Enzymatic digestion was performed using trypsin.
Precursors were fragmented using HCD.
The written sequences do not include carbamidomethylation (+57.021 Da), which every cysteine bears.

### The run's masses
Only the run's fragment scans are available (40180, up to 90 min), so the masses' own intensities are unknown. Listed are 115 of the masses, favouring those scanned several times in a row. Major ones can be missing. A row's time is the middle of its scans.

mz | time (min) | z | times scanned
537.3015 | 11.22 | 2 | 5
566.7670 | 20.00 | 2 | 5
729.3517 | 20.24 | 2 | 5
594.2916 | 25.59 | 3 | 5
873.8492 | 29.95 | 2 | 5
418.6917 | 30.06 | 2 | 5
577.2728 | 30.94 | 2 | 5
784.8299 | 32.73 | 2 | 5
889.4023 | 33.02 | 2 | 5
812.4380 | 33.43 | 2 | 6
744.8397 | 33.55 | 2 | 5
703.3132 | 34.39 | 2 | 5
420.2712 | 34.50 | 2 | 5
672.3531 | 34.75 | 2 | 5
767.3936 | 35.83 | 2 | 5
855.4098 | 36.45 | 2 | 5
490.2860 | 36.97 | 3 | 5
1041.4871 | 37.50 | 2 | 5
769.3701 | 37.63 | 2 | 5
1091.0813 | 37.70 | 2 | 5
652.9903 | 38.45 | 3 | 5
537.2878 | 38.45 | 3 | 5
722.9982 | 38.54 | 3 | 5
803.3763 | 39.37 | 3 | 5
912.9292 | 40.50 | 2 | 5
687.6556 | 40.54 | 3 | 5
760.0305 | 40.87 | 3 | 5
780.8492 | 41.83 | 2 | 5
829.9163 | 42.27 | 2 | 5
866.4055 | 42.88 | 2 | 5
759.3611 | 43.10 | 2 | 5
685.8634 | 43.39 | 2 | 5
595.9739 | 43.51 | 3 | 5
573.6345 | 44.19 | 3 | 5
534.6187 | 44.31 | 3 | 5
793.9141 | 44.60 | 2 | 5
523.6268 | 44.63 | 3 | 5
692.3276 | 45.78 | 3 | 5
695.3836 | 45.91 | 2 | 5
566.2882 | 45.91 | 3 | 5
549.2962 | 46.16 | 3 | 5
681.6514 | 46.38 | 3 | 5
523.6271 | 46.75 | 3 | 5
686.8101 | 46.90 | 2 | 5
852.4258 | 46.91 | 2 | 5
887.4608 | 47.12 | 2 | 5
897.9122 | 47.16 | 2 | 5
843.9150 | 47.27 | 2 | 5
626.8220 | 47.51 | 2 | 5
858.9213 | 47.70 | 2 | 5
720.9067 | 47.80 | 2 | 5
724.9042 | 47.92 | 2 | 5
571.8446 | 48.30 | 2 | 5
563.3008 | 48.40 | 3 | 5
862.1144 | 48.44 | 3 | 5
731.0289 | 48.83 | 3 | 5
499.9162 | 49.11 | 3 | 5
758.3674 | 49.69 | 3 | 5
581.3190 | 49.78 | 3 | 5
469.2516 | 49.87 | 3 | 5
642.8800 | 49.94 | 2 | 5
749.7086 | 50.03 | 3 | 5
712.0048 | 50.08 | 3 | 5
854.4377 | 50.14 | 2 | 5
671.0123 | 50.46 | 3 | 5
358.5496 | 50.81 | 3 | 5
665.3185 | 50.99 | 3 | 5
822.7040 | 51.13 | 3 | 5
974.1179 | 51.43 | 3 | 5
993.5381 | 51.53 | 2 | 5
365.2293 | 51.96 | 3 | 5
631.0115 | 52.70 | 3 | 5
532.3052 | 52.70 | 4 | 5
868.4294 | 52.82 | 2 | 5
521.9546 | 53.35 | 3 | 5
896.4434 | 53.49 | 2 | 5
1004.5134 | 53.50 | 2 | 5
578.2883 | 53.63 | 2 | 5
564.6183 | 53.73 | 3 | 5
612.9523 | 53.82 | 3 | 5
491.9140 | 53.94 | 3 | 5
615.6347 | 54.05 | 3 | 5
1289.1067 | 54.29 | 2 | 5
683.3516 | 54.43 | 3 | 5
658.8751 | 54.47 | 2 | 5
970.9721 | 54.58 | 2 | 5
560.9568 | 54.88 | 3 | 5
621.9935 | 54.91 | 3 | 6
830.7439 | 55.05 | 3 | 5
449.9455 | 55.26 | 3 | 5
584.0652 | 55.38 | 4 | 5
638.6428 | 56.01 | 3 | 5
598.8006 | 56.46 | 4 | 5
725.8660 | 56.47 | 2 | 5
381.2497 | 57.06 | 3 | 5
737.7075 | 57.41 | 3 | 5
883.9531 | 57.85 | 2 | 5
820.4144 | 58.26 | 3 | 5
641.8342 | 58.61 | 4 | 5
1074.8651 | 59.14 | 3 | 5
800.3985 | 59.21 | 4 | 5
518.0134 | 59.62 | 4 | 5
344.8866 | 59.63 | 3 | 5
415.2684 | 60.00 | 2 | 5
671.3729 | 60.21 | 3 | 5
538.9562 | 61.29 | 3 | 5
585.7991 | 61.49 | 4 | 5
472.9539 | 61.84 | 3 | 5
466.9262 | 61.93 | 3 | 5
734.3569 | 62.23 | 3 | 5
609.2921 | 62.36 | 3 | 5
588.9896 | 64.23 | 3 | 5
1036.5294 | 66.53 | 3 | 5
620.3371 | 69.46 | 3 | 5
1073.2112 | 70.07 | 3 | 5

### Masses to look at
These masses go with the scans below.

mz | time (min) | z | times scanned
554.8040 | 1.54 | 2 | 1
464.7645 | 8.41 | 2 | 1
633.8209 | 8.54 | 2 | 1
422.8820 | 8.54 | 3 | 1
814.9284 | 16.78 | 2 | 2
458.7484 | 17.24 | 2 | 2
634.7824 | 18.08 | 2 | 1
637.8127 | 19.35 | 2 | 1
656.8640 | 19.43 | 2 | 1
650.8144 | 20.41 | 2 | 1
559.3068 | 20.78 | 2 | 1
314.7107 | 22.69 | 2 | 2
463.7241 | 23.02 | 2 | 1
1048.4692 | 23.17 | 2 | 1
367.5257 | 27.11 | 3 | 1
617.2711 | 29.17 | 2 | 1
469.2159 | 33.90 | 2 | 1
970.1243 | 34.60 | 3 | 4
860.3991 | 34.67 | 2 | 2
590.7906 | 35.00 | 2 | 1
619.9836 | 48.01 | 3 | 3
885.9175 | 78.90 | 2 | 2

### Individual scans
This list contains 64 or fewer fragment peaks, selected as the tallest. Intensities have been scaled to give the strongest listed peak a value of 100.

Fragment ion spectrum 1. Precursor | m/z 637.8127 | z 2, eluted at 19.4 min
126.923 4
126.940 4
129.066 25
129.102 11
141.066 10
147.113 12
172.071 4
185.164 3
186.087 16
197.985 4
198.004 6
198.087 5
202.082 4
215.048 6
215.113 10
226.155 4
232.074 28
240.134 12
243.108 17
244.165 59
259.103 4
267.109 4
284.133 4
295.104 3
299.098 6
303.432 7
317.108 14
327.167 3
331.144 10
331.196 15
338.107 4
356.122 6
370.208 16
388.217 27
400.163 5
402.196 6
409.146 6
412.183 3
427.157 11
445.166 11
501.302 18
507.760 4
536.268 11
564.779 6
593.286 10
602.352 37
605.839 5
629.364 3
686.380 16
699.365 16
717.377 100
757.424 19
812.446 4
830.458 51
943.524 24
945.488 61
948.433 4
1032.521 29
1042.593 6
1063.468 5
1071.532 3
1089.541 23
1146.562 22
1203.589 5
Possible peptides:
1. AGGGSDIDTLGSPK (99%)
Annotation:
126.923 4 unassigned
126.940 4 unassigned
129.066 25 b2
129.102 11 y1-H2O
141.066 10 unassigned
147.113 12 y1
172.071 4 internal-GGG
185.164 3 unassigned
186.087 16 b3
197.985 4 unassigned
198.004 6 unassigned
198.087 5 unassigned
202.082 4 internal-GGS
215.048 6 unassigned
215.113 10 a4
226.155 4 y2-H2O
232.074 28 unassigned
240.134 12 unassigned
243.108 17 b4
244.165 59 y2
259.103 4 internal-GGGS
267.109 4 unassigned
284.133 4 unassigned
295.104 3 unassigned
299.098 6 unassigned
303.432 7 unassigned
317.108 14 internal-GGSD
327.167 3 unassigned
331.144 10 unassigned
331.196 15 y3
338.107 4 unassigned
356.122 6 unassigned
370.208 16 y4-H2O
388.217 27 y4
400.163 5 unassigned
402.196 6 unassigned
409.146 6 unassigned
412.183 3 unassigned
427.157 11 b6-H2O
445.166 11 b6
501.302 18 y5
507.760 4 y10-H2O(2+)
536.268 11 y11-H2O(2+)
564.779 6 y12-H2O(2+)
593.286 10 y13-H2O(2+)
602.352 37 y6
605.839 5 unassigned
629.364 3 unassigned
686.380 16 unassigned
699.365 16 y7-H2O
717.377 100 y7
757.424 19 unassigned
812.446 4 y8-H2O
830.458 51 y8
943.524 24 unassigned
945.488 61 y9
948.433 4 unassigned
1032.521 29 y10
1042.593 6 unassigned
1063.468 5 unassigned
1071.532 3 y11-H2O
1089.541 23 y11
1146.562 22 y12
1203.589 5 y13
Probable co-eluting peptide: ACVSVAGPTQVGK (2+, m/z 637.33): b2 232.074, b3 331.144, y6 629.364, y7 686.380, y8 757.424, y10 943.524, y11 1042.593

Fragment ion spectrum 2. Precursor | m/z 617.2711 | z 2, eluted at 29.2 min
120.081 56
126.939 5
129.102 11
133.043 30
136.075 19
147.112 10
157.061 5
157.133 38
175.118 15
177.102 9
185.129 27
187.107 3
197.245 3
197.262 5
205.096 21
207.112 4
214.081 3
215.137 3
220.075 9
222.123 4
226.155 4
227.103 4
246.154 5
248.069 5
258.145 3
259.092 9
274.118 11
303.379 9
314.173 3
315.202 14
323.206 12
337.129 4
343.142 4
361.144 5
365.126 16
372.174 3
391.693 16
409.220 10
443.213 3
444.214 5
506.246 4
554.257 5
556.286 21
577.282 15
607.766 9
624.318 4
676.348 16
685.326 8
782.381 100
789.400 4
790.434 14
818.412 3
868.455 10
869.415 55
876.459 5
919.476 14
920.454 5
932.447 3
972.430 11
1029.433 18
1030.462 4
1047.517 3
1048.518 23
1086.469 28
Possible peptides:
1. FGCSPEFYAR (99%)
Annotation:
120.081 56 imm(F)
126.939 5 unassigned
129.102 11 unassigned
133.043 30 imm(C(cam))
136.075 19 imm(Y)
147.112 10 unassigned
157.061 5 unassigned
157.133 38 unassigned
175.118 15 y1
177.102 9 a2
185.129 27 unassigned
187.107 3 unassigned
197.245 3 unassigned
197.262 5 unassigned
205.096 21 b2
207.112 4 unassigned
214.081 3 unassigned
215.137 3 unassigned
220.075 9 internal-CS-CO
222.123 4 unassigned
226.155 4 unassigned
227.103 4 internal-PE
246.154 5 y2
248.069 5 internal-CS
258.145 3 unassigned
259.092 9 unassigned
274.118 11 unassigned
303.379 9 unassigned
314.173 3 unassigned
315.202 14 unassigned
323.206 12 unassigned
337.129 4 a3
343.142 4 unassigned
361.144 5 unassigned
365.126 16 b3
372.174 3 unassigned
391.693 16 y6(2+)
409.220 10 y3
443.213 3 unassigned
444.214 5 unassigned
506.246 4 unassigned
554.257 5 unassigned
556.286 21 y4
577.282 15 unassigned
607.766 9 unassigned
624.318 4 unassigned
676.348 16 unassigned
685.326 8 y5
782.381 100 y6
789.400 4 unassigned
790.434 14 unassigned
818.412 3 unassigned
868.455 10 unassigned
869.415 55 y7
876.459 5 unassigned
919.476 14 unassigned
920.454 5 unassigned
932.447 3 unassigned
972.430 11 unassigned
1029.433 18 y8
1030.462 4 unassigned
1047.517 3 unassigned
1048.518 23 unassigned
1086.469 28 y9

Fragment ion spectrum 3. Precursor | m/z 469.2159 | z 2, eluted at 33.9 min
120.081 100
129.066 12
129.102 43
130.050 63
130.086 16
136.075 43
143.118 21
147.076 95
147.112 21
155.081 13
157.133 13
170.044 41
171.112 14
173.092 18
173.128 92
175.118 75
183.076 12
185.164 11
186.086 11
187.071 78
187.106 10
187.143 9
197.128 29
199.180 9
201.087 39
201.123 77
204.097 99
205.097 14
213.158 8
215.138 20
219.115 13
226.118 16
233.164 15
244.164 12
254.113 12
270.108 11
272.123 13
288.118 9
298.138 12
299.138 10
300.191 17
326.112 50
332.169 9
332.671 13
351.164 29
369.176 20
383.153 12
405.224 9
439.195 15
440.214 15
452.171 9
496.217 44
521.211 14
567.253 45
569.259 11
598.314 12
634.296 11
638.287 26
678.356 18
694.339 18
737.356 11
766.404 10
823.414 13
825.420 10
Possible peptides:
1. EAAESVFGQ (99%)
Annotation:
120.081 100 imm(F)
129.066 12 y1-H2O
129.102 43 unassigned
130.050 63 y1-NH3
130.086 16 unassigned
136.075 43 unassigned
143.118 21 unassigned
147.076 95 y1
147.112 21 unassigned
155.081 13 unassigned
157.133 13 unassigned
170.044 41 unassigned
171.112 14 unassigned
173.092 18 a2
173.128 92 unassigned
175.118 75 unassigned
183.076 12 b2-H2O
185.164 11 unassigned
186.086 11 y2-H2O
187.071 78 y2-NH3
187.106 10 unassigned
187.143 9 unassigned
197.128 29 unassigned
199.180 9 unassigned
201.087 39 b2
201.123 77 unassigned
204.097 99 y2
205.097 14 unassigned
213.158 8 unassigned
215.138 20 unassigned
219.115 13 unassigned
226.118 16 unassigned
233.164 15 unassigned
244.164 12 unassigned
254.113 12 b3-H2O
270.108 11 internal-AES-H2O
272.123 13 b3
288.118 9 internal-AES
298.138 12 unassigned
299.138 10 unassigned
300.191 17 unassigned
326.112 50 unassigned
332.169 9 unassigned
332.671 13 unassigned
351.164 29 y3
369.176 20 unassigned
383.153 12 b4-H2O
405.224 9 unassigned
439.195 15 unassigned
440.214 15 unassigned
452.171 9 unassigned
496.217 44 unassigned
521.211 14 unassigned
567.253 45 unassigned
569.259 11 b6-H2O
598.314 12 unassigned
634.296 11 unassigned
638.287 26 unassigned
678.356 18 unassigned
694.339 18 unassigned
737.356 11 y7
766.404 10 unassigned
823.414 13 unassigned
825.420 10 unassigned

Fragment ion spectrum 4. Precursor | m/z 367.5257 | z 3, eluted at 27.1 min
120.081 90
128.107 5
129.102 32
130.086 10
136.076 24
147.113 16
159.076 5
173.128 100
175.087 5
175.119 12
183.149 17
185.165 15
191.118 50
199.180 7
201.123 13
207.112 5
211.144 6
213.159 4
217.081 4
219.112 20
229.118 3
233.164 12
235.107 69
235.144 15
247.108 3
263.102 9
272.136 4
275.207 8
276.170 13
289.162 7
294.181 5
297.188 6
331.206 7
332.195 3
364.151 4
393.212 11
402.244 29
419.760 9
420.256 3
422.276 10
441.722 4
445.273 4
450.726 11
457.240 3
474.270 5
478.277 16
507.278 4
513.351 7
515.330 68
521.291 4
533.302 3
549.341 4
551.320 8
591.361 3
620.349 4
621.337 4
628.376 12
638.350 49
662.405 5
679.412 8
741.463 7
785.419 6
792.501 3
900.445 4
Possible peptides:
1. SLDFSEFKK (99%)
Annotation:
120.081 90 imm(F)
128.107 5 unassigned
129.102 32 y1-H2O
130.086 10 y1-NH3
136.076 24 unassigned
147.113 16 y1
159.076 5 unassigned
173.128 100 a2
175.087 5 unassigned
175.119 12 unassigned
183.149 17 unassigned
185.165 15 unassigned
191.118 50 unassigned
199.180 7 unassigned
201.123 13 b2
207.112 5 unassigned
211.144 6 unassigned
213.159 4 unassigned
217.081 4 unassigned
219.112 20 unassigned
229.118 3 unassigned
233.164 12 unassigned
235.107 69 unassigned
235.144 15 unassigned
247.108 3 unassigned
263.102 9 unassigned
272.136 4 unassigned
275.207 8 y2
276.170 13 unassigned
289.162 7 unassigned
294.181 5 unassigned
297.188 6 unassigned
331.206 7 unassigned
332.195 3 unassigned
364.151 4 internal-FSE
393.212 11 y6(2+)
402.244 29 unassigned
419.760 9 unassigned
420.256 3 unassigned
422.276 10 y3
441.722 4 y7-H2O(2+)
445.273 4 unassigned
450.726 11 y7(2+)
457.240 3 unassigned
474.270 5 unassigned
478.277 16 unassigned
507.278 4 unassigned
513.351 7 unassigned
515.330 68 unassigned
521.291 4 unassigned
533.302 3 y4-H2O
549.341 4 unassigned
551.320 8 y4
591.361 3 unassigned
620.349 4 unassigned
621.337 4 unassigned
628.376 12 unassigned
638.350 49 y5
662.405 5 unassigned
679.412 8 unassigned
741.463 7 unassigned
785.419 6 y6
792.501 3 unassigned
900.445 4 y7

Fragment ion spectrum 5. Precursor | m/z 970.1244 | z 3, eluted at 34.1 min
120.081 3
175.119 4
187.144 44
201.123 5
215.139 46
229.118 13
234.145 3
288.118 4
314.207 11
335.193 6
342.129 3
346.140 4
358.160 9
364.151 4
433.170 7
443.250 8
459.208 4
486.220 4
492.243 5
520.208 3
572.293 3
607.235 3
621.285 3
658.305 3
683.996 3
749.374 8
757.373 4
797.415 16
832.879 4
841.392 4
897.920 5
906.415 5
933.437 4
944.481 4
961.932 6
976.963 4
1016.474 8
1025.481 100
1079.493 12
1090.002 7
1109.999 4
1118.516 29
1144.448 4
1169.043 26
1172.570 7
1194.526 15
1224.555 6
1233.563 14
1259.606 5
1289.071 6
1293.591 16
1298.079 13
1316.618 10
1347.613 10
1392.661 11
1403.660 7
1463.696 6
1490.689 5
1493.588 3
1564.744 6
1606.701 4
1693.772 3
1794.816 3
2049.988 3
Possible peptides:
1. TIVEETGEPSATETAVVDNTDKESTER (99%)
Annotation:
120.081 3 unassigned
175.119 4 y1
187.144 44 a2
201.123 5 internal-VE-CO
215.139 46 b2
229.118 13 internal-VE
234.145 3 unassigned
288.118 4 internal-ETG
314.207 11 b3
335.193 6 unassigned
342.129 3 unassigned
346.140 4 unassigned
358.160 9 internal-VEE
364.151 4 unassigned
433.170 7 unassigned
443.250 8 b4
459.208 4 internal-VEET
486.220 4 internal-PSATE
492.243 5 y4
520.208 3 unassigned
572.293 3 b5
607.235 3 unassigned
621.285 3 y5
658.305 3 unassigned
683.996 3 unassigned
749.374 8 y6
757.373 4 unassigned
797.415 16 unassigned
832.879 4 unassigned
841.392 4 b8-H2O
897.920 5 y16(2+)
906.415 5 unassigned
933.437 4 y17(2+)
944.481 4 unassigned
961.932 6 unassigned
976.963 4 y18(2+)
1016.474 8 y19-H2O(2+)
1025.481 100 y19(2+)
1079.493 12 y9
1090.002 7 y20(2+)
1109.999 4 y21-NH3(2+)
1118.516 29 y21(2+)
1144.448 4 unassigned
1169.043 26 y22(2+)
1172.570 7 unassigned
1194.526 15 y10
1224.555 6 y23-H2O(2+)
1233.563 14 y23(2+)
1259.606 5 unassigned
1289.071 6 y24-H2O(2+)
1293.591 16 y11
1298.079 13 y24(2+)
1316.618 10 unassigned
1347.613 10 y25(2+)
1392.661 11 y12
1403.660 7 unassigned
1463.696 6 y13
1490.689 5 unassigned
1493.588 3 unassigned
1564.744 6 y14
1606.701 4 unassigned
1693.772 3 y15
1794.816 3 unassigned
2049.988 3 unassigned

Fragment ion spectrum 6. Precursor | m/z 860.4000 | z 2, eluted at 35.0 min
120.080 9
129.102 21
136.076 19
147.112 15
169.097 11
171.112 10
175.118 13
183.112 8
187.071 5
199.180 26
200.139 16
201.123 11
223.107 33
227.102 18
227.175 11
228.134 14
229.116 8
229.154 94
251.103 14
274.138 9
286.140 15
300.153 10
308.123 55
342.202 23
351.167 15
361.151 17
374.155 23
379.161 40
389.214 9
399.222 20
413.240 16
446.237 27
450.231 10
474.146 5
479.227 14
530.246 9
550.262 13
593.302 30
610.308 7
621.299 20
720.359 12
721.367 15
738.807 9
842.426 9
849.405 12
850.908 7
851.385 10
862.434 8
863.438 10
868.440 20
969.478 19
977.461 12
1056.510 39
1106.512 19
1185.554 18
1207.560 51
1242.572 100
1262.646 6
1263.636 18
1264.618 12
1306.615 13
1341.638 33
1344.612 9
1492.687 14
Possible peptides:
1. SYGAVGESTFQFGGGQK (99%)
Annotation:
120.080 9 imm(F)
129.102 21 y1-H2O
136.076 19 imm(Y)
147.112 15 y1
169.097 11 unassigned
171.112 10 internal-AV
175.118 13 unassigned
183.112 8 unassigned
187.071 5 internal-GE
199.180 26 unassigned
200.139 16 unassigned
201.123 11 unassigned
223.107 33 a2
227.102 18 unassigned
227.175 11 unassigned
228.134 14 internal-GAV
229.116 8 unassigned
229.154 94 unassigned
251.103 14 b2
274.138 9 unassigned
286.140 15 internal-VGE
300.153 10 unassigned
308.123 55 b3
342.202 23 unassigned
351.167 15 a4
361.151 17 b4-H2O
374.155 23 unassigned
379.161 40 b4
389.214 9 y4
399.222 20 unassigned
413.240 16 unassigned
446.237 27 y5
450.231 10 unassigned
474.146 5 unassigned
479.227 14 unassigned
530.246 9 unassigned
550.262 13 unassigned
593.302 30 y6
610.308 7 unassigned
621.299 20 unassigned
720.359 12 unassigned
721.367 15 y7
738.807 9 unassigned
842.426 9 unassigned
849.405 12 unassigned
850.908 7 unassigned
851.385 10 p-H2O(2+)
862.434 8 unassigned
863.438 10 unassigned
868.440 20 y8
969.478 19 y9
977.461 12 unassigned
1056.510 39 y10
1106.512 19 unassigned
1185.554 18 y11
1207.560 51 unassigned
1242.572 100 y12
1262.646 6 unassigned
1263.636 18 unassigned
1264.618 12 unassigned
1306.615 13 unassigned
1341.638 33 y13
1344.612 9 unassigned
1492.687 14 unassigned

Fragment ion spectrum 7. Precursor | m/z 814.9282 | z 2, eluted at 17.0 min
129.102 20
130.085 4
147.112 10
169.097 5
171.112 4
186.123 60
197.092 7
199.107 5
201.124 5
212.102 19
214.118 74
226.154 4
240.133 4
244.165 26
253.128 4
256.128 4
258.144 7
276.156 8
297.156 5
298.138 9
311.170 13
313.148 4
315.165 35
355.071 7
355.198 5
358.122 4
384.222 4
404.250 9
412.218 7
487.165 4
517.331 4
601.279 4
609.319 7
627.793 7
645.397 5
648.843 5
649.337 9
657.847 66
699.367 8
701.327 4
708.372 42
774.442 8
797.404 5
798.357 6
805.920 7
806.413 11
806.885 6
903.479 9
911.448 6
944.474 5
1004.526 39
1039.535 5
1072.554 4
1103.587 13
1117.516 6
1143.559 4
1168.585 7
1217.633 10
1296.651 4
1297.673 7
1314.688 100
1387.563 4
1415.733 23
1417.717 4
Possible peptides:
1. NVTPNVTEEQLKEK (99%)
Annotation:
129.102 20 y1-H2O
130.085 4 y1-NH3
147.112 10 y1
169.097 5 unassigned
171.112 4 internal-TP-CO
186.123 60 a2
197.092 7 b2-NH3
199.107 5 internal-TP
201.124 5 internal-VT
212.102 19 internal-PN
214.118 74 b2
226.154 4 unassigned
240.133 4 unassigned
244.165 26 unassigned
253.128 4 unassigned
256.128 4 unassigned
258.144 7 y2-H2O
276.156 8 y2
297.156 5 b3-H2O
298.138 9 b3-NH3
311.170 13 internal-PNV
313.148 4 internal-TPN
315.165 35 b3
355.071 7 unassigned
355.198 5 unassigned
358.122 4 unassigned
384.222 4 a4
404.250 9 y3
412.218 7 b4
487.165 4 unassigned
517.331 4 y4
601.279 4 unassigned
609.319 7 y10(2+)
627.793 7 unassigned
645.397 5 y5
648.843 5 y11-H2O(2+)
649.337 9 y11-NH3(2+)
657.847 66 y11(2+)
699.367 8 y12-H2O(2+)
701.327 4 unassigned
708.372 42 y12(2+)
774.442 8 y6
797.404 5 unassigned
798.357 6 unassigned
805.920 7 p-H2O(2+)
806.413 11 p-NH3(2+)
806.885 6 unassigned
903.479 9 y7
911.448 6 unassigned
944.474 5 unassigned
1004.526 39 y8
1039.535 5 unassigned
1072.554 4 unassigned
1103.587 13 y9
1117.516 6 unassigned
1143.559 4 unassigned
1168.585 7 unassigned
1217.633 10 y10
1296.651 4 unassigned
1297.673 7 y11-NH3
1314.688 100 y11
1387.563 4 unassigned
1415.733 23 y12
1417.717 4 unassigned

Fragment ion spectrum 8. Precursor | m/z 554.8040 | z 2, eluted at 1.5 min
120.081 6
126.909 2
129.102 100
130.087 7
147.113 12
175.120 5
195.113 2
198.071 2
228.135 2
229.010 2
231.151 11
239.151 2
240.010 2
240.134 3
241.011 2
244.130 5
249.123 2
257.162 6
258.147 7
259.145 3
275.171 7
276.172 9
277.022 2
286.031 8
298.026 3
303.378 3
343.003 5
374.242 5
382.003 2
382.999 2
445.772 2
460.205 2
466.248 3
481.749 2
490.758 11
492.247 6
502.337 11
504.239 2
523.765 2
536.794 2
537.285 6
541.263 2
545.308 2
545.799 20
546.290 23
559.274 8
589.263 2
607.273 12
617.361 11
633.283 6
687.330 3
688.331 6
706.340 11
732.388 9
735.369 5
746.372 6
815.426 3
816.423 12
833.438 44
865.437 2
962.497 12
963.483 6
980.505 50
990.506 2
Possible peptides:
1. KFTDDKVQK (99%)
Annotation:
120.081 6 imm(F)
126.909 2 unassigned
129.102 100 y1-H2O
130.087 7 y1-NH3
147.113 12 y1
175.120 5 unassigned
195.113 2 unassigned
198.071 2 unassigned
228.135 2 internal-VQ
229.010 2 unassigned
231.151 11 unassigned
239.151 2 unassigned
240.010 2 unassigned
240.134 3 unassigned
241.011 2 unassigned
244.130 5 internal-DK
249.123 2 internal-FT
257.162 6 y2-H2O
258.147 7 y2-NH3
259.145 3 b2-NH3
275.171 7 y2
276.172 9 b2
277.022 2 unassigned
286.031 8 unassigned
298.026 3 unassigned
303.378 3 unassigned
343.003 5 unassigned
374.242 5 y3
382.003 2 unassigned
382.999 2 unassigned
445.772 2 unassigned
460.205 2 internal-TDDK
466.248 3 unassigned
481.749 2 b8(2+)
490.758 11 y8(2+)
492.247 6 b4
502.337 11 y4
504.239 2 unassigned
523.765 2 unassigned
536.794 2 unassigned
537.285 6 unassigned
541.263 2 unassigned
545.308 2 unassigned
545.799 20 p-H2O(2+)
546.290 23 p-NH3(2+)
559.274 8 unassigned
589.263 2 b5-H2O
607.273 12 b5
617.361 11 y5
633.283 6 unassigned
687.330 3 unassigned
688.331 6 unassigned
706.340 11 unassigned
732.388 9 y6
735.369 5 b6
746.372 6 unassigned
815.426 3 y7-H2O
816.423 12 b7-H2O
833.438 44 y7
865.437 2 unassigned
962.497 12 b8
963.483 6 y8-NH3
980.505 50 y8
990.506 2 unassigned

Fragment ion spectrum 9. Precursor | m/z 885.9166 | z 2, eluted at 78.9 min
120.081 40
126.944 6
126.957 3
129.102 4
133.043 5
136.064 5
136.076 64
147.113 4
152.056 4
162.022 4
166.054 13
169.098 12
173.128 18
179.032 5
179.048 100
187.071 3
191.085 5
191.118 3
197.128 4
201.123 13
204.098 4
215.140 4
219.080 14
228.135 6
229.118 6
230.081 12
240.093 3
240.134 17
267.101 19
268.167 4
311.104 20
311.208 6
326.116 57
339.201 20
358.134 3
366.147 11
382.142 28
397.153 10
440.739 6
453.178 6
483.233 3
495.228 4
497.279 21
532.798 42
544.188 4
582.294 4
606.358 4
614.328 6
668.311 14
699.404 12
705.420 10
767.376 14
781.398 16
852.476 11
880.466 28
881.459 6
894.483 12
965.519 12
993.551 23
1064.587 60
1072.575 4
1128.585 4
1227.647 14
Possible peptides:
1. VPAAGWGQILAYM(ox)AFC (99%)
Annotation:
120.081 40 imm(F)
126.944 6 unassigned
126.957 3 unassigned
129.102 4 unassigned
133.043 5 imm(C(cam))
136.064 5 unassigned
136.076 64 imm(Y)
147.113 4 unassigned
152.056 4 unassigned
162.022 4 unassigned
166.054 13 unassigned
169.098 12 internal-PA
173.128 18 unassigned
179.032 5 unassigned
179.048 100 y1
187.071 3 unassigned
191.085 5 internal-M(ox)A-CO
191.118 3 unassigned
197.128 4 b2
201.123 13 unassigned
204.098 4 unassigned
215.140 4 unassigned
219.080 14 internal-M(ox)A
228.135 6 unassigned
229.118 6 unassigned
230.081 12 unassigned
240.093 3 unassigned
240.134 17 internal-PAA
267.101 19 unassigned
268.167 4 b3
311.104 20 internal-YM(ox)
311.208 6 a4
326.116 57 y2
339.201 20 b4
358.134 3 unassigned
366.147 11 internal-M(ox)AF
382.142 28 internal-AYM(ox)
397.153 10 y3
440.739 6 unassigned
453.178 6 internal-AYM(ox)A
483.233 3 internal-PAAGW
495.228 4 internal-LAYM(ox)
497.279 21 unassigned
532.798 42 unassigned
544.188 4 y4
582.294 4 unassigned
606.358 4 unassigned
614.328 6 unassigned
668.311 14 unassigned
699.404 12 unassigned
705.420 10 unassigned
767.376 14 b8
781.398 16 unassigned
852.476 11 a9
880.466 28 b9
881.459 6 unassigned
894.483 12 unassigned
965.519 12 unassigned
993.551 23 b10
1064.587 60 b11
1072.575 4 unassigned
1128.585 4 unassigned
1227.647 14 b12

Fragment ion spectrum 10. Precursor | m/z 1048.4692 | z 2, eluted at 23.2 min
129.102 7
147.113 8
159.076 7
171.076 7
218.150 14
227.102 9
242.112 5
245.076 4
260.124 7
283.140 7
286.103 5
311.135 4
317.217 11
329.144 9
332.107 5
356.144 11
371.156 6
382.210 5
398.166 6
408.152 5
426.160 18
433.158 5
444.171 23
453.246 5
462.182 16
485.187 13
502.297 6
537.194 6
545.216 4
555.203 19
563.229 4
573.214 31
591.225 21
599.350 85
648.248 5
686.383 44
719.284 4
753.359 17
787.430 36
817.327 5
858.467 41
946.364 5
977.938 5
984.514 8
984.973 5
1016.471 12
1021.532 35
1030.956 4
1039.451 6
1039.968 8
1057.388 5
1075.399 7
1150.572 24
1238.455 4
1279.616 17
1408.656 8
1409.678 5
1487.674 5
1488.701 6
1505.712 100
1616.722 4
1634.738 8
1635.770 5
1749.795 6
Possible peptides:
1. TGTSDEPEEEYATSPGQVAK (99%)
Annotation:
129.102 7 y1-H2O
147.113 8 y1
159.076 7 b2
171.076 7 unassigned
218.150 14 y2
227.102 9 internal-EP
242.112 5 b3-H2O
245.076 4 internal-DE
260.124 7 b3
283.140 7 internal-PGQ
286.103 5 unassigned
311.135 4 unassigned
317.217 11 y3
329.144 9 b4-H2O
332.107 5 internal-SDE
356.144 11 internal-EPE
371.156 6 unassigned
382.210 5 internal-PGQV
398.166 6 unassigned
408.152 5 unassigned
426.160 18 unassigned
433.158 5 internal-TSDE
444.171 23 b5-H2O
453.246 5 internal-PGQVA
462.182 16 b5
485.187 13 internal-EPEE
502.297 6 y5
537.194 6 unassigned
545.216 4 unassigned
555.203 19 unassigned
563.229 4 a6
573.214 31 b6-H2O
591.225 21 b6
599.350 85 y6
648.248 5 internal-PEEEY
686.383 44 y7
719.284 4 internal-PEEEYA
753.359 17 y14(2+)
787.430 36 y8
817.327 5 b8
858.467 41 y9
946.364 5 b9
977.938 5 unassigned
984.514 8 unassigned
984.973 5 unassigned
1016.471 12 unassigned
1021.532 35 y10
1030.956 4 unassigned
1039.451 6 unassigned
1039.968 8 unassigned
1057.388 5 b10-H2O
1075.399 7 b10
1150.572 24 y11
1238.455 4 unassigned
1279.616 17 y12
1408.656 8 y13
1409.678 5 unassigned
1487.674 5 unassigned
1488.701 6 unassigned
1505.712 100 y14
1616.722 4 unassigned
1634.738 8 y15
1635.770 5 unassigned
1749.795 6 unassigned

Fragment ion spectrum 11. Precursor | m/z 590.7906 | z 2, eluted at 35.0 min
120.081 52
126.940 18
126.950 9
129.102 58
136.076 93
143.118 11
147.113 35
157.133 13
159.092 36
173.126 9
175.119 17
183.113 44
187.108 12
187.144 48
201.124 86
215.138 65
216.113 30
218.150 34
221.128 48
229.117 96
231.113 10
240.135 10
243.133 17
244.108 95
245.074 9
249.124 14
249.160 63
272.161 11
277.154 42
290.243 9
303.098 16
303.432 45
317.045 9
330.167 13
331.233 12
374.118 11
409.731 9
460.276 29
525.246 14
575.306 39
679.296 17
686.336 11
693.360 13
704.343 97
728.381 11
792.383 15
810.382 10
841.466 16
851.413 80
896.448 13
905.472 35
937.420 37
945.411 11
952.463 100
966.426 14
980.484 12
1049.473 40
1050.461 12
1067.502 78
Possible peptides:
1. LDTFEDELAK (99%)
Annotation:
120.081 52 imm(F)
126.940 18 unassigned
126.950 9 unassigned
129.102 58 y1-H2O
136.076 93 unassigned
143.118 11 unassigned
147.113 35 y1
157.133 13 unassigned
159.092 36 unassigned
173.126 9 unassigned
175.119 17 unassigned
183.113 44 unassigned
187.108 12 unassigned
187.144 48 unassigned
201.124 86 a2
215.138 65 internal-EL-CO
216.113 30 unassigned
218.150 34 y2
221.128 48 internal-TF-CO
229.117 96 b2
231.113 10 internal-TF-H2O
240.135 10 unassigned
243.133 17 internal-EL
244.108 95 unassigned
245.074 9 unassigned
249.124 14 internal-TF
249.160 63 unassigned
272.161 11 unassigned
277.154 42 unassigned
290.243 9 unassigned
303.098 16 unassigned
303.432 45 unassigned
317.045 9 unassigned
330.167 13 b3
331.233 12 y3
374.118 11 internal-EDE
409.731 9 unassigned
460.276 29 y4
525.246 14 y9-H2O(2+)
575.306 39 y5
679.296 17 unassigned
686.336 11 y6-H2O
693.360 13 unassigned
704.343 97 y6
728.381 11 unassigned
792.383 15 unassigned
810.382 10 unassigned
841.466 16 unassigned
851.413 80 y7
896.448 13 unassigned
905.472 35 unassigned
937.420 37 unassigned
945.411 11 b8-H2O
952.463 100 y8
966.426 14 unassigned
980.484 12 unassigned
1049.473 40 y9-H2O
1050.461 12 y9-NH3
1067.502 78 y9

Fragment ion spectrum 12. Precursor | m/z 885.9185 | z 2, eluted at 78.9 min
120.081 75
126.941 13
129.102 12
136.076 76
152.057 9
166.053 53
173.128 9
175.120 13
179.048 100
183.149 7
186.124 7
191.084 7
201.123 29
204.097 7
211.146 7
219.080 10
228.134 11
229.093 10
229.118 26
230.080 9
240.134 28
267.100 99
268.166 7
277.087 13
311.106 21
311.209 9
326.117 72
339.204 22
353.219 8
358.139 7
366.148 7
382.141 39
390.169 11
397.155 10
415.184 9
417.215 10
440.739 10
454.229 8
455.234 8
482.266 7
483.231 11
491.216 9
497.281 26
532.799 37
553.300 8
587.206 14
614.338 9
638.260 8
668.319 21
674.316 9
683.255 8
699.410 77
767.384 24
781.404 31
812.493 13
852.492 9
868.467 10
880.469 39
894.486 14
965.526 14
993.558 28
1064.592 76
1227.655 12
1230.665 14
Same precursor as scan 9 and at about the same time. Recurring here: that scan's b8, b9, b10, b11, b12, y1, y2 and y3.
Possible peptides:
1. VPAAGWGQILAYM(ox)AFC (99%)
Annotation:
120.081 75 imm(F)
126.941 13 unassigned
129.102 12 unassigned
136.076 76 imm(Y)
152.057 9 unassigned
166.053 53 unassigned
173.128 9 unassigned
175.120 13 unassigned
179.048 100 y1
183.149 7 unassigned
186.124 7 unassigned
191.084 7 unassigned
201.123 29 unassigned
204.097 7 unassigned
211.146 7 unassigned
219.080 10 unassigned
228.134 11 unassigned
229.093 10 unassigned
229.118 26 unassigned
230.080 9 unassigned
240.134 28 internal-PAA
267.100 99 unassigned
268.166 7 b3
277.087 13 unassigned
311.106 21 unassigned
311.209 9 a4
326.117 72 y2
339.204 22 b4
353.219 8 unassigned
358.139 7 unassigned
366.148 7 internal-M(ox)AF
382.141 39 internal-AYM(ox)
390.169 11 unassigned
397.155 10 y3
415.184 9 unassigned
417.215 10 unassigned
440.739 10 unassigned
454.229 8 unassigned
455.234 8 unassigned
482.266 7 unassigned
483.231 11 unassigned
491.216 9 unassigned
497.281 26 unassigned
532.799 37 unassigned
553.300 8 unassigned
587.206 14 unassigned
614.338 9 unassigned
638.260 8 unassigned
668.319 21 unassigned
674.316 9 unassigned
683.255 8 unassigned
699.410 77 unassigned
767.384 24 b8
781.404 31 unassigned
812.493 13 unassigned
852.492 9 unassigned
868.467 10 unassigned
880.469 39 b9
894.486 14 unassigned
965.526 14 unassigned
993.558 28 b10
1064.592 76 b11
1227.655 12 b12
1230.665 14 unassigned

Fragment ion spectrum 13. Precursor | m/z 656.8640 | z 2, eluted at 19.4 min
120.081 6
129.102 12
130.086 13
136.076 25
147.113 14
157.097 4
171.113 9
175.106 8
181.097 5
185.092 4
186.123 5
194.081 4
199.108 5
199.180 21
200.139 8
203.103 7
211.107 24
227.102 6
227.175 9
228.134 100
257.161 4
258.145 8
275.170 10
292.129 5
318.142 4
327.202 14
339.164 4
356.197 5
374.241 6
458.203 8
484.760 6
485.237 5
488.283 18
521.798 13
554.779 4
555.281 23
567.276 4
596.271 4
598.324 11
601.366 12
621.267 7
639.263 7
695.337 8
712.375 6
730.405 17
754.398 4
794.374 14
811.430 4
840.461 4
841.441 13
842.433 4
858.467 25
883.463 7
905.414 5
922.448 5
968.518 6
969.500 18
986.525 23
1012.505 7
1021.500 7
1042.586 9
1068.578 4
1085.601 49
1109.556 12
Possible peptides:
1. VQVQQEINVQK (99%)
Annotation:
120.081 6 unassigned
129.102 12 y1-H2O
130.086 13 y1-NH3
136.076 25 unassigned
147.113 14 y1
157.097 4 unassigned
171.113 9 unassigned
175.106 8 unassigned
181.097 5 unassigned
185.092 4 unassigned
186.123 5 unassigned
194.081 4 unassigned
199.108 5 unassigned
199.180 21 unassigned
200.139 8 a2
203.103 7 unassigned
211.107 24 b2-NH3
227.102 6 unassigned
227.175 9 unassigned
228.134 100 b2
257.161 4 y2-H2O
258.145 8 y2-NH3
275.170 10 y2
292.129 5 unassigned
318.142 4 unassigned
327.202 14 b3
339.164 4 unassigned
356.197 5 unassigned
374.241 6 y3
458.203 8 unassigned
484.760 6 y8-H2O(2+)
485.237 5 internal-VQQE
488.283 18 y4
521.798 13 unassigned
554.779 4 unassigned
555.281 23 unassigned
567.276 4 unassigned
596.271 4 unassigned
598.324 11 y10-H2O(2+)
601.366 12 y5
621.267 7 unassigned
639.263 7 unassigned
695.337 8 b6-NH3
712.375 6 unassigned
730.405 17 y6
754.398 4 unassigned
794.374 14 unassigned
811.430 4 unassigned
840.461 4 y7-H2O
841.441 13 y7-NH3
842.433 4 unassigned
858.467 25 y7
883.463 7 unassigned
905.414 5 unassigned
922.448 5 unassigned
968.518 6 y8-H2O
969.500 18 y8-NH3
986.525 23 y8
1012.505 7 unassigned
1021.500 7 unassigned
1042.586 9 unassigned
1068.578 4 y9-NH3
1085.601 49 y9
1109.556 12 unassigned

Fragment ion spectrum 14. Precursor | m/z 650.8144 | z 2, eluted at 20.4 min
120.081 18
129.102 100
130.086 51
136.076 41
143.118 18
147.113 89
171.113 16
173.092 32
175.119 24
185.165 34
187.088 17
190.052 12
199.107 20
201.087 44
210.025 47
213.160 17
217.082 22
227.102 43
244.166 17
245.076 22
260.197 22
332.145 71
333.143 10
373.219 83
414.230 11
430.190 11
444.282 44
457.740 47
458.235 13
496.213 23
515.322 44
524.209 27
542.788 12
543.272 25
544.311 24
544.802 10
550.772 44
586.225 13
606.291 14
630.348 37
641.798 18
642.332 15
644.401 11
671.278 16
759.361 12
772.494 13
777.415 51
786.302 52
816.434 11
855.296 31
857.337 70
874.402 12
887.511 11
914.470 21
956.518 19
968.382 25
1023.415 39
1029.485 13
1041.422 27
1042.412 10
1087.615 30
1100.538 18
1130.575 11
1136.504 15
Possible peptides:
1. AEADHFDAPSIK (99%)
Annotation:
120.081 18 imm(F)
129.102 100 y1-H2O
130.086 51 y1-NH3
136.076 41 unassigned
143.118 18 unassigned
147.113 89 y1
171.113 16 unassigned
173.092 32 a2
175.119 24 unassigned
185.165 34 unassigned
187.088 17 unassigned
190.052 12 unassigned
199.107 20 unassigned
201.087 44 b2
210.025 47 unassigned
213.160 17 unassigned
217.082 22 unassigned
227.102 43 unassigned
244.166 17 unassigned
245.076 22 unassigned
260.197 22 y2
332.145 71 unassigned
333.143 10 unassigned
373.219 83 unassigned
414.230 11 unassigned
430.190 11 unassigned
444.282 44 y4
457.740 47 y8(2+)
458.235 13 unassigned
496.213 23 a5
515.322 44 y5
524.209 27 b5
542.788 12 unassigned
543.272 25 unassigned
544.311 24 unassigned
544.802 10 unassigned
550.772 44 y10(2+)
586.225 13 unassigned
606.291 14 y11-H2O(2+)
630.348 37 y6
641.798 18 p-H2O(2+)
642.332 15 unassigned
644.401 11 unassigned
671.278 16 b6
759.361 12 unassigned
772.494 13 unassigned
777.415 51 y7
786.302 52 b7
816.434 11 unassigned
855.296 31 unassigned
857.337 70 b8
874.402 12 unassigned
887.511 11 unassigned
914.470 21 y8
956.518 19 unassigned
968.382 25 unassigned
1023.415 39 b10-H2O
1029.485 13 unassigned
1041.422 27 b10
1042.412 10 unassigned
1087.615 30 unassigned
1100.538 18 y10
1130.575 11 unassigned
1136.504 15 b11-H2O

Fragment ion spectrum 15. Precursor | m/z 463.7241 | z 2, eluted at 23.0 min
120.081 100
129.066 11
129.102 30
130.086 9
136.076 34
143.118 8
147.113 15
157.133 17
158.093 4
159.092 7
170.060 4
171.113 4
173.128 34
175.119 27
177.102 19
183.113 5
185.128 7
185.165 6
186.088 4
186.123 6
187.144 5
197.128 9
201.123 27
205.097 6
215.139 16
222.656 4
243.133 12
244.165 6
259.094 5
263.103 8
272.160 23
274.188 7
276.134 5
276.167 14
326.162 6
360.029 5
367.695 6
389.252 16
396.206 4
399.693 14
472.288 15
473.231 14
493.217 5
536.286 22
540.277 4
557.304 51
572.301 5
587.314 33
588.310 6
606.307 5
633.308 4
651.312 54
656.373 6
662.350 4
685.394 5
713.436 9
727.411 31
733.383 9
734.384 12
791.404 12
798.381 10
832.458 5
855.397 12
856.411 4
Possible peptides:
1. AGFDM(ox)LTR (99%)
Annotation:
120.081 100 imm(F)
129.066 11 b2
129.102 30 unassigned
130.086 9 unassigned
136.076 34 unassigned
143.118 8 unassigned
147.113 15 unassigned
157.133 17 unassigned
158.093 4 y1-NH3
159.092 7 unassigned
170.060 4 unassigned
171.113 4 unassigned
173.128 34 unassigned
175.119 27 y1
177.102 19 unassigned
183.113 5 unassigned
185.128 7 unassigned
185.165 6 unassigned
186.088 4 unassigned
186.123 6 unassigned
187.144 5 unassigned
197.128 9 unassigned
201.123 27 unassigned
205.097 6 unassigned
215.139 16 unassigned
222.656 4 unassigned
243.133 12 unassigned
244.165 6 unassigned
259.094 5 unassigned
263.103 8 unassigned
272.160 23 unassigned
274.188 7 unassigned
276.134 5 b3
276.167 14 y2
326.162 6 y5(2+)
360.029 5 unassigned
367.695 6 y6-CH4SO(2+)
389.252 16 y3
396.206 4 unassigned
399.693 14 y6(2+)
472.288 15 y4-CH4SO
473.231 14 unassigned
493.217 5 unassigned
536.286 22 y4
540.277 4 unassigned
557.304 51 unassigned
572.301 5 unassigned
587.314 33 y5-CH4SO
588.310 6 unassigned
606.307 5 unassigned
633.308 4 y5-H2O
651.312 54 y5
656.373 6 unassigned
662.350 4 unassigned
685.394 5 unassigned
713.436 9 unassigned
727.411 31 unassigned
733.383 9 unassigned
734.384 12 y6-CH4SO
791.404 12 y7-CH4SO
798.381 10 y6
832.458 5 unassigned
855.397 12 y7
856.411 4 unassigned

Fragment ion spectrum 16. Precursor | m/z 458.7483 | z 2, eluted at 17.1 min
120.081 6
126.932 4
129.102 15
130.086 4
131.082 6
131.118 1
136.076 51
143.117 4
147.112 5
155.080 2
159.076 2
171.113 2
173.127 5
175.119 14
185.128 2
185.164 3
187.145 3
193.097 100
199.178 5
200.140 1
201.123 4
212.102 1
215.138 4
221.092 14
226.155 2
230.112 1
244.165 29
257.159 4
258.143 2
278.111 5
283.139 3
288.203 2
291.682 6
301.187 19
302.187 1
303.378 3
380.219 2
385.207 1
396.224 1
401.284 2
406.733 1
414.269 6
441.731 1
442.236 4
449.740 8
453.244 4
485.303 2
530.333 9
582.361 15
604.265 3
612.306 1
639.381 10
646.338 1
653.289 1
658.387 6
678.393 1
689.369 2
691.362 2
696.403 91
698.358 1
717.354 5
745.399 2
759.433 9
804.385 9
Possible peptides:
1. GYGGPALGPK (99%)
Annotation:
120.081 6 unassigned
126.932 4 unassigned
129.102 15 y1-H2O
130.086 4 y1-NH3
131.082 6 unassigned
131.118 1 unassigned
136.076 51 imm(Y)
143.117 4 internal-LG-CO
147.112 5 y1
155.080 2 internal-GP
159.076 2 unassigned
171.113 2 internal-LG
173.127 5 unassigned
175.119 14 unassigned
185.128 2 internal-AL
185.164 3 unassigned
187.145 3 unassigned
193.097 100 a2
199.178 5 unassigned
200.140 1 unassigned
201.123 4 unassigned
212.102 1 internal-GGP
215.138 4 unassigned
221.092 14 b2
226.155 2 y2-H2O
230.112 1 unassigned
244.165 29 y2
257.159 4 unassigned
258.143 2 unassigned
278.111 5 b3
283.139 3 internal-GGPA
288.203 2 unassigned
291.682 6 y6(2+)
301.187 19 y3
302.187 1 unassigned
303.378 3 unassigned
380.219 2 unassigned
385.207 1 unassigned
396.224 1 unassigned
401.284 2 unassigned
406.733 1 unassigned
414.269 6 y4
441.731 1 unassigned
442.236 4 unassigned
449.740 8 p-H2O(2+)
453.244 4 unassigned
485.303 2 y5
530.333 9 unassigned
582.361 15 y6
604.265 3 unassigned
612.306 1 unassigned
639.381 10 y7
646.338 1 unassigned
653.289 1 unassigned
658.387 6 unassigned
678.393 1 unassigned
689.369 2 unassigned
691.362 2 unassigned
696.403 91 y8
698.358 1 unassigned
717.354 5 unassigned
745.399 2 unassigned
759.433 9 unassigned
804.385 9 unassigned

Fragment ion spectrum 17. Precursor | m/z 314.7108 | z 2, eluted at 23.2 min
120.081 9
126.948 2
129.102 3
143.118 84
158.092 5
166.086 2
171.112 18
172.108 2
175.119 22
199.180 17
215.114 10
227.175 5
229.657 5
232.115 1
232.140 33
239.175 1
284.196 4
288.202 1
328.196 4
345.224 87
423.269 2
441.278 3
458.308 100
Possible peptides: unknown

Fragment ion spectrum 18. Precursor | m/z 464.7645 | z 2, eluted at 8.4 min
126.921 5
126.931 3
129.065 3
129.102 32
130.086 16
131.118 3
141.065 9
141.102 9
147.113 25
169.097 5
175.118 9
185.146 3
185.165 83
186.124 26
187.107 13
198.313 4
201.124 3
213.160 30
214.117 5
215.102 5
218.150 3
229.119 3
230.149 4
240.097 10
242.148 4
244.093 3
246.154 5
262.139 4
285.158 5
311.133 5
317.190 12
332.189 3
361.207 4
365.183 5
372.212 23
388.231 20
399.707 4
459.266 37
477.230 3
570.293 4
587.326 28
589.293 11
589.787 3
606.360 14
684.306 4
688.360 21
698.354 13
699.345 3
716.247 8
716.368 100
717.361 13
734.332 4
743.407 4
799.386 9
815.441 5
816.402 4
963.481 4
Possible peptides:
1. LVEQAAAAR (99%)
Annotation:
126.921 5 unassigned
126.931 3 unassigned
129.065 3 unassigned
129.102 32 unassigned
130.086 16 unassigned
131.118 3 unassigned
141.065 9 unassigned
141.102 9 unassigned
147.113 25 unassigned
169.097 5 unassigned
175.118 9 y1
185.146 3 unassigned
185.165 83 a2
186.124 26 unassigned
187.107 13 unassigned
198.313 4 unassigned
201.124 3 internal-VE-CO
213.160 30 b2
214.117 5 internal-AAA
215.102 5 unassigned
218.150 3 unassigned
229.119 3 internal-VE
230.149 4 unassigned
240.097 10 unassigned
242.148 4 unassigned
244.093 3 unassigned
246.154 5 y2
262.139 4 unassigned
285.158 5 internal-AAAA
311.133 5 unassigned
317.190 12 y3
332.189 3 unassigned
361.207 4 unassigned
365.183 5 unassigned
372.212 23 unassigned
388.231 20 y4
399.707 4 y8-NH3(2+)
459.266 37 y5
477.230 3 unassigned
570.293 4 y6-NH3
587.326 28 y6
589.293 11 unassigned
589.787 3 unassigned
606.360 14 unassigned
684.306 4 unassigned
688.360 21 unassigned
698.354 13 y7-H2O
699.345 3 y7-NH3
716.247 8 unassigned
716.368 100 y7
717.361 13 unassigned
734.332 4 unassigned
743.407 4 unassigned
799.386 9 unassigned
815.441 5 y8
816.402 4 unassigned
963.481 4 unassigned

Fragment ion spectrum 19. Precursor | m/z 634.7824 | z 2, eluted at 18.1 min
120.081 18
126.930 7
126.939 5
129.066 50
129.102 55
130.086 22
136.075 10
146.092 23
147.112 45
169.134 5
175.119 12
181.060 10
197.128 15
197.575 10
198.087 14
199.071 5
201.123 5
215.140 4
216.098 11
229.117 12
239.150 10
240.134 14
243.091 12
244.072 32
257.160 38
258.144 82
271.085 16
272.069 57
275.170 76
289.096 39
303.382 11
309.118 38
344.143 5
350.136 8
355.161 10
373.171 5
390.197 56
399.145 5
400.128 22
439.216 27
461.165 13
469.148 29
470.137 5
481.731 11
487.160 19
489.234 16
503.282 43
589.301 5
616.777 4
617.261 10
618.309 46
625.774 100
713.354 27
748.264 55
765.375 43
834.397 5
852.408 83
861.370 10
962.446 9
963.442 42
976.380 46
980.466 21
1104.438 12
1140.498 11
Possible peptides:
1. QCQSFDIDQK (99%)
Annotation:
120.081 18 imm(F)
126.930 7 unassigned
126.939 5 unassigned
129.066 50 unassigned
129.102 55 y1-H2O
130.086 22 y1-NH3
136.075 10 unassigned
146.092 23 unassigned
147.112 45 y1
169.134 5 unassigned
175.119 12 unassigned
181.060 10 unassigned
197.128 15 unassigned
197.575 10 unassigned
198.087 14 internal-QS-H2O
199.071 5 unassigned
201.123 5 internal-DI-CO
215.140 4 unassigned
216.098 11 internal-QS
229.117 12 internal-DI
239.150 10 unassigned
240.134 14 unassigned
243.091 12 unassigned
244.072 32 unassigned
257.160 38 y2-H2O
258.144 82 y2-NH3
271.085 16 b2-H2O
272.069 57 b2-NH3
275.170 76 y2
289.096 39 b2
303.382 11 unassigned
309.118 38 unassigned
344.143 5 internal-DID
350.136 8 internal-SFD
355.161 10 unassigned
373.171 5 y3-NH3
390.197 56 y3
399.145 5 b3-H2O
400.128 22 b3-NH3
439.216 27 unassigned
461.165 13 unassigned
469.148 29 unassigned
470.137 5 unassigned
481.731 11 y8-H2O(2+)
487.160 19 b4-NH3
489.234 16 unassigned
503.282 43 y4
589.301 5 unassigned
616.777 4 unassigned
617.261 10 unassigned
618.309 46 y5
625.774 100 p-H2O(2+)
713.354 27 unassigned
748.264 55 b6-H2O
765.375 43 y6
834.397 5 y7-H2O
852.408 83 y7
861.370 10 unassigned
962.446 9 unassigned
963.442 42 y8-NH3
976.380 46 b8-H2O
980.466 21 y8
1104.438 12 b9-H2O
1140.498 11 y9

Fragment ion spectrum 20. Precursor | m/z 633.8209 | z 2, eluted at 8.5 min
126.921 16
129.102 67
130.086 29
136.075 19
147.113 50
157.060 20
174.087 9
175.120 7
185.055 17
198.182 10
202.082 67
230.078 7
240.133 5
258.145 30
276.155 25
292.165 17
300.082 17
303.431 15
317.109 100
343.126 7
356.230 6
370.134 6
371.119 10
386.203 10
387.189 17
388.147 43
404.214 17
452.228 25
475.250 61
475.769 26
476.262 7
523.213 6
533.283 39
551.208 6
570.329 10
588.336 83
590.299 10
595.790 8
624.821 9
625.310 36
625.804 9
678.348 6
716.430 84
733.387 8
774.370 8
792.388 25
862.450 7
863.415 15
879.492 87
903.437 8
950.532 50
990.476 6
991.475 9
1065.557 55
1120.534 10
Possible peptides:
1. SNDAYKLAQEK (99%)
Annotation:
126.921 16 unassigned
129.102 67 y1-H2O
130.086 29 y1-NH3
136.075 19 imm(Y)
147.113 50 y1
157.060 20 unassigned
174.087 9 a2
175.120 7 unassigned
185.055 17 b2-NH3
198.182 10 unassigned
202.082 67 b2
230.078 7 internal-ND
240.133 5 unassigned
258.145 30 y2-H2O
276.155 25 y2
292.165 17 internal-YK
300.082 17 b3-NH3
303.431 15 unassigned
317.109 100 b3
343.126 7 unassigned
356.230 6 unassigned
370.134 6 b4-H2O
371.119 10 b4-NH3
386.203 10 y3-H2O
387.189 17 y3-NH3
388.147 43 b4
404.214 17 y3
452.228 25 unassigned
475.250 61 y4
475.769 26 y8(2+)
476.262 7 unassigned
523.213 6 a5
533.283 39 y9(2+)
551.208 6 b5
570.329 10 y5-H2O
588.336 83 y5
590.299 10 y10(2+)
595.790 8 unassigned
624.821 9 p-H2O(2+)
625.310 36 p-NH3(2+)
625.804 9 unassigned
678.348 6 unassigned
716.430 84 y6
733.387 8 unassigned
774.370 8 b7-H2O
792.388 25 b7
862.450 7 unassigned
863.415 15 unassigned
879.492 87 y7
903.437 8 unassigned
950.532 50 y8
990.476 6 unassigned
991.475 9 b9
1065.557 55 y9
1120.534 10 b10

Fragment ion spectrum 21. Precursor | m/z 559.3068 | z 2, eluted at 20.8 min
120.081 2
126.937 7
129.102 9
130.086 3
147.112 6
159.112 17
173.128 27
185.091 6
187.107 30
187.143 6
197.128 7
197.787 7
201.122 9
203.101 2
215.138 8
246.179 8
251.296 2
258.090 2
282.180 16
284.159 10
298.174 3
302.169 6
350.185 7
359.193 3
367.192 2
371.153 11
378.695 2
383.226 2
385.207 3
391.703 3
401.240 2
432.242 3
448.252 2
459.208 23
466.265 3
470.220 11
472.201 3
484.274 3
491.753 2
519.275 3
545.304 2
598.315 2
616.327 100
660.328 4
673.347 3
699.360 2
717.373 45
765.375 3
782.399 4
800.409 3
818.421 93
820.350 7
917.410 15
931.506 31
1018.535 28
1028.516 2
Possible peptides:
1. VSITTPSGEVK (99%)
Annotation:
120.081 2 unassigned
126.937 7 unassigned
129.102 9 y1-H2O
130.086 3 y1-NH3
147.112 6 y1
159.112 17 a2
173.128 27 internal-SI-CO
185.091 6 internal-PS
187.107 30 b2
187.143 6 internal-IT-CO
197.128 7 internal-IT-H2O
197.787 7 unassigned
201.122 9 internal-SI
203.101 2 internal-TT
215.138 8 internal-IT
246.179 8 y2
251.296 2 unassigned
258.090 2 unassigned
282.180 16 b3-H2O
284.159 10 internal-SIT-H2O
298.174 3 unassigned
302.169 6 internal-SIT
350.185 7 y7-H2O(2+)
359.193 3 y7(2+)
367.192 2 unassigned
371.153 11 internal-PSGE
378.695 2 unassigned
383.226 2 b4-H2O
385.207 3 unassigned
391.703 3 unassigned
401.240 2 b4
432.242 3 y4
448.252 2 unassigned
459.208 23 unassigned
466.265 3 unassigned
470.220 11 internal-PSGEV
472.201 3 unassigned
484.274 3 b5-H2O
491.753 2 unassigned
519.275 3 y5
545.304 2 unassigned
598.315 2 y6-H2O
616.327 100 y6
660.328 4 unassigned
673.347 3 unassigned
699.360 2 y7-H2O
717.373 45 y7
765.375 3 unassigned
782.399 4 unassigned
800.409 3 y8-H2O
818.421 93 y8
820.350 7 unassigned
917.410 15 unassigned
931.506 31 y9
1018.535 28 y10
1028.516 2 unassigned

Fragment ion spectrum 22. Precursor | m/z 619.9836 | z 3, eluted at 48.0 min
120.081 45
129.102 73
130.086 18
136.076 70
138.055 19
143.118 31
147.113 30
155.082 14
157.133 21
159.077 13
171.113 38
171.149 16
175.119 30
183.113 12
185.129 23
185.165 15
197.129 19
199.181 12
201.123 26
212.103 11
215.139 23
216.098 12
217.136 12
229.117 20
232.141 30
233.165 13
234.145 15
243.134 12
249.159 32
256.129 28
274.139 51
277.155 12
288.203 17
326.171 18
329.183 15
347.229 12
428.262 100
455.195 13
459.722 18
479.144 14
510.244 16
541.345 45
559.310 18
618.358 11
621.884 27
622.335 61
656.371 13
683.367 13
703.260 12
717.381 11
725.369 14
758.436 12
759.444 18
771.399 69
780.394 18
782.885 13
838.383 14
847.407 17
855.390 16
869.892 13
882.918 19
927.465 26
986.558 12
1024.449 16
Possible peptides: unidentified

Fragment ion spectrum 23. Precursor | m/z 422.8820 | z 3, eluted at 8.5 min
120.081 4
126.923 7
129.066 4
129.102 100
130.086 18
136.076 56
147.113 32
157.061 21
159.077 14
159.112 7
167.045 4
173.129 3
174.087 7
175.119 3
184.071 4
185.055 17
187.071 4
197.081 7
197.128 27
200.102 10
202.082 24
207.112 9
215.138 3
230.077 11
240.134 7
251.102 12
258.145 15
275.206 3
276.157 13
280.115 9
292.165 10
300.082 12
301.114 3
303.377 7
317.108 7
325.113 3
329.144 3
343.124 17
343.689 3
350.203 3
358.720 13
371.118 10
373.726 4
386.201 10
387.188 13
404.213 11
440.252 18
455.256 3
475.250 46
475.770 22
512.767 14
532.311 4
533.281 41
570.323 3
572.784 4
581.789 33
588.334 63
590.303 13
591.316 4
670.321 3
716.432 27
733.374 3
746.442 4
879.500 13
The same neutral mass as scan 20, in a different charge state and at about the same time. The peaks in common include that scan's y3, y4, y5, y6, y7, y8(2+), y9(2+) and y10(2+).
Possible peptides:
1. SNDAYKLAQEK (99%)
Annotation:
120.081 4 unassigned
126.923 7 unassigned
129.066 4 unassigned
129.102 100 y1-H2O
130.086 18 y1-NH3
136.076 56 imm(Y)
147.113 32 y1
157.061 21 unassigned
159.077 14 internal-DA-CO
159.112 7 unassigned
167.045 4 unassigned
173.129 3 unassigned
174.087 7 a2
175.119 3 unassigned
184.071 4 b2-H2O
185.055 17 b2-NH3
187.071 4 internal-DA
197.081 7 unassigned
197.128 27 unassigned
200.102 10 internal-AQ
202.082 24 b2
207.112 9 unassigned
215.138 3 unassigned
230.077 11 internal-ND
240.134 7 unassigned
251.102 12 unassigned
258.145 15 y2-H2O
275.206 3 unassigned
276.157 13 y2
280.115 9 unassigned
292.165 10 internal-YK
300.082 12 b3-NH3
301.114 3 internal-NDA
303.377 7 unassigned
317.108 7 b3
325.113 3 unassigned
329.144 3 internal-AQE
343.124 17 unassigned
343.689 3 unassigned
350.203 3 y6-NH3(2+)
358.720 13 y6(2+)
371.118 10 b4-NH3
373.726 4 unassigned
386.201 10 y3-H2O
387.188 13 y3-NH3
404.213 11 y3
440.252 18 y7(2+)
455.256 3 unassigned
475.250 46 y4
475.770 22 y8(2+)
512.767 14 unassigned
532.311 4 unassigned
533.281 41 y9(2+)
570.323 3 y5-H2O
572.784 4 unassigned
581.789 33 y10-NH3(2+)
588.334 63 y5
590.303 13 y10(2+)
591.316 4 unassigned
670.321 3 unassigned
716.432 27 y6
733.374 3 unassigned
746.442 4 unassigned
879.500 13 y7

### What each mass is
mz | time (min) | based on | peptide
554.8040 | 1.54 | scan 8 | KFTDDKVQK
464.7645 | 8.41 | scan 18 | LVEQAAAAR
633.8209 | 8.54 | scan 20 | SNDAYKLAQEK
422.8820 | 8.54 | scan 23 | SNDAYKLAQEK
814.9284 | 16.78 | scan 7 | NVTPNVTEEQLKEK
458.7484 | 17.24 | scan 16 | GYGGPALGPK
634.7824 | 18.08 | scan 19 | QCQSFDIDQK
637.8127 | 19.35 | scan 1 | AGGGSDIDTLGSPK
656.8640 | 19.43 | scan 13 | VQVQQEINVQK
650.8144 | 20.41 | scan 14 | AEADHFDAPSIK
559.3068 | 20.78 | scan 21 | VSITTPSGEVK
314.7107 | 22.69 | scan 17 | unlabelled
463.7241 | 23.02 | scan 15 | AGFDM(ox)LTR
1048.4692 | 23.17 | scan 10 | TGTSDEPEEEYATSPGQVAK
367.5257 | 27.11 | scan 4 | SLDFSEFKK
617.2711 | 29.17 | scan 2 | FGCSPEFYAR
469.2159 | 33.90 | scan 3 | EAAESVFGQ
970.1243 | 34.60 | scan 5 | TIVEETGEPSATETAVVDNTDKESTER
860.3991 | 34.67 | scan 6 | SYGAVGESTFQFGGGQK
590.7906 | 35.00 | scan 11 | LDTFEDELAK
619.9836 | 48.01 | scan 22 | unlabelled
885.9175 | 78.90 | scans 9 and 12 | VPAAGWGQILAYM(ox)AFC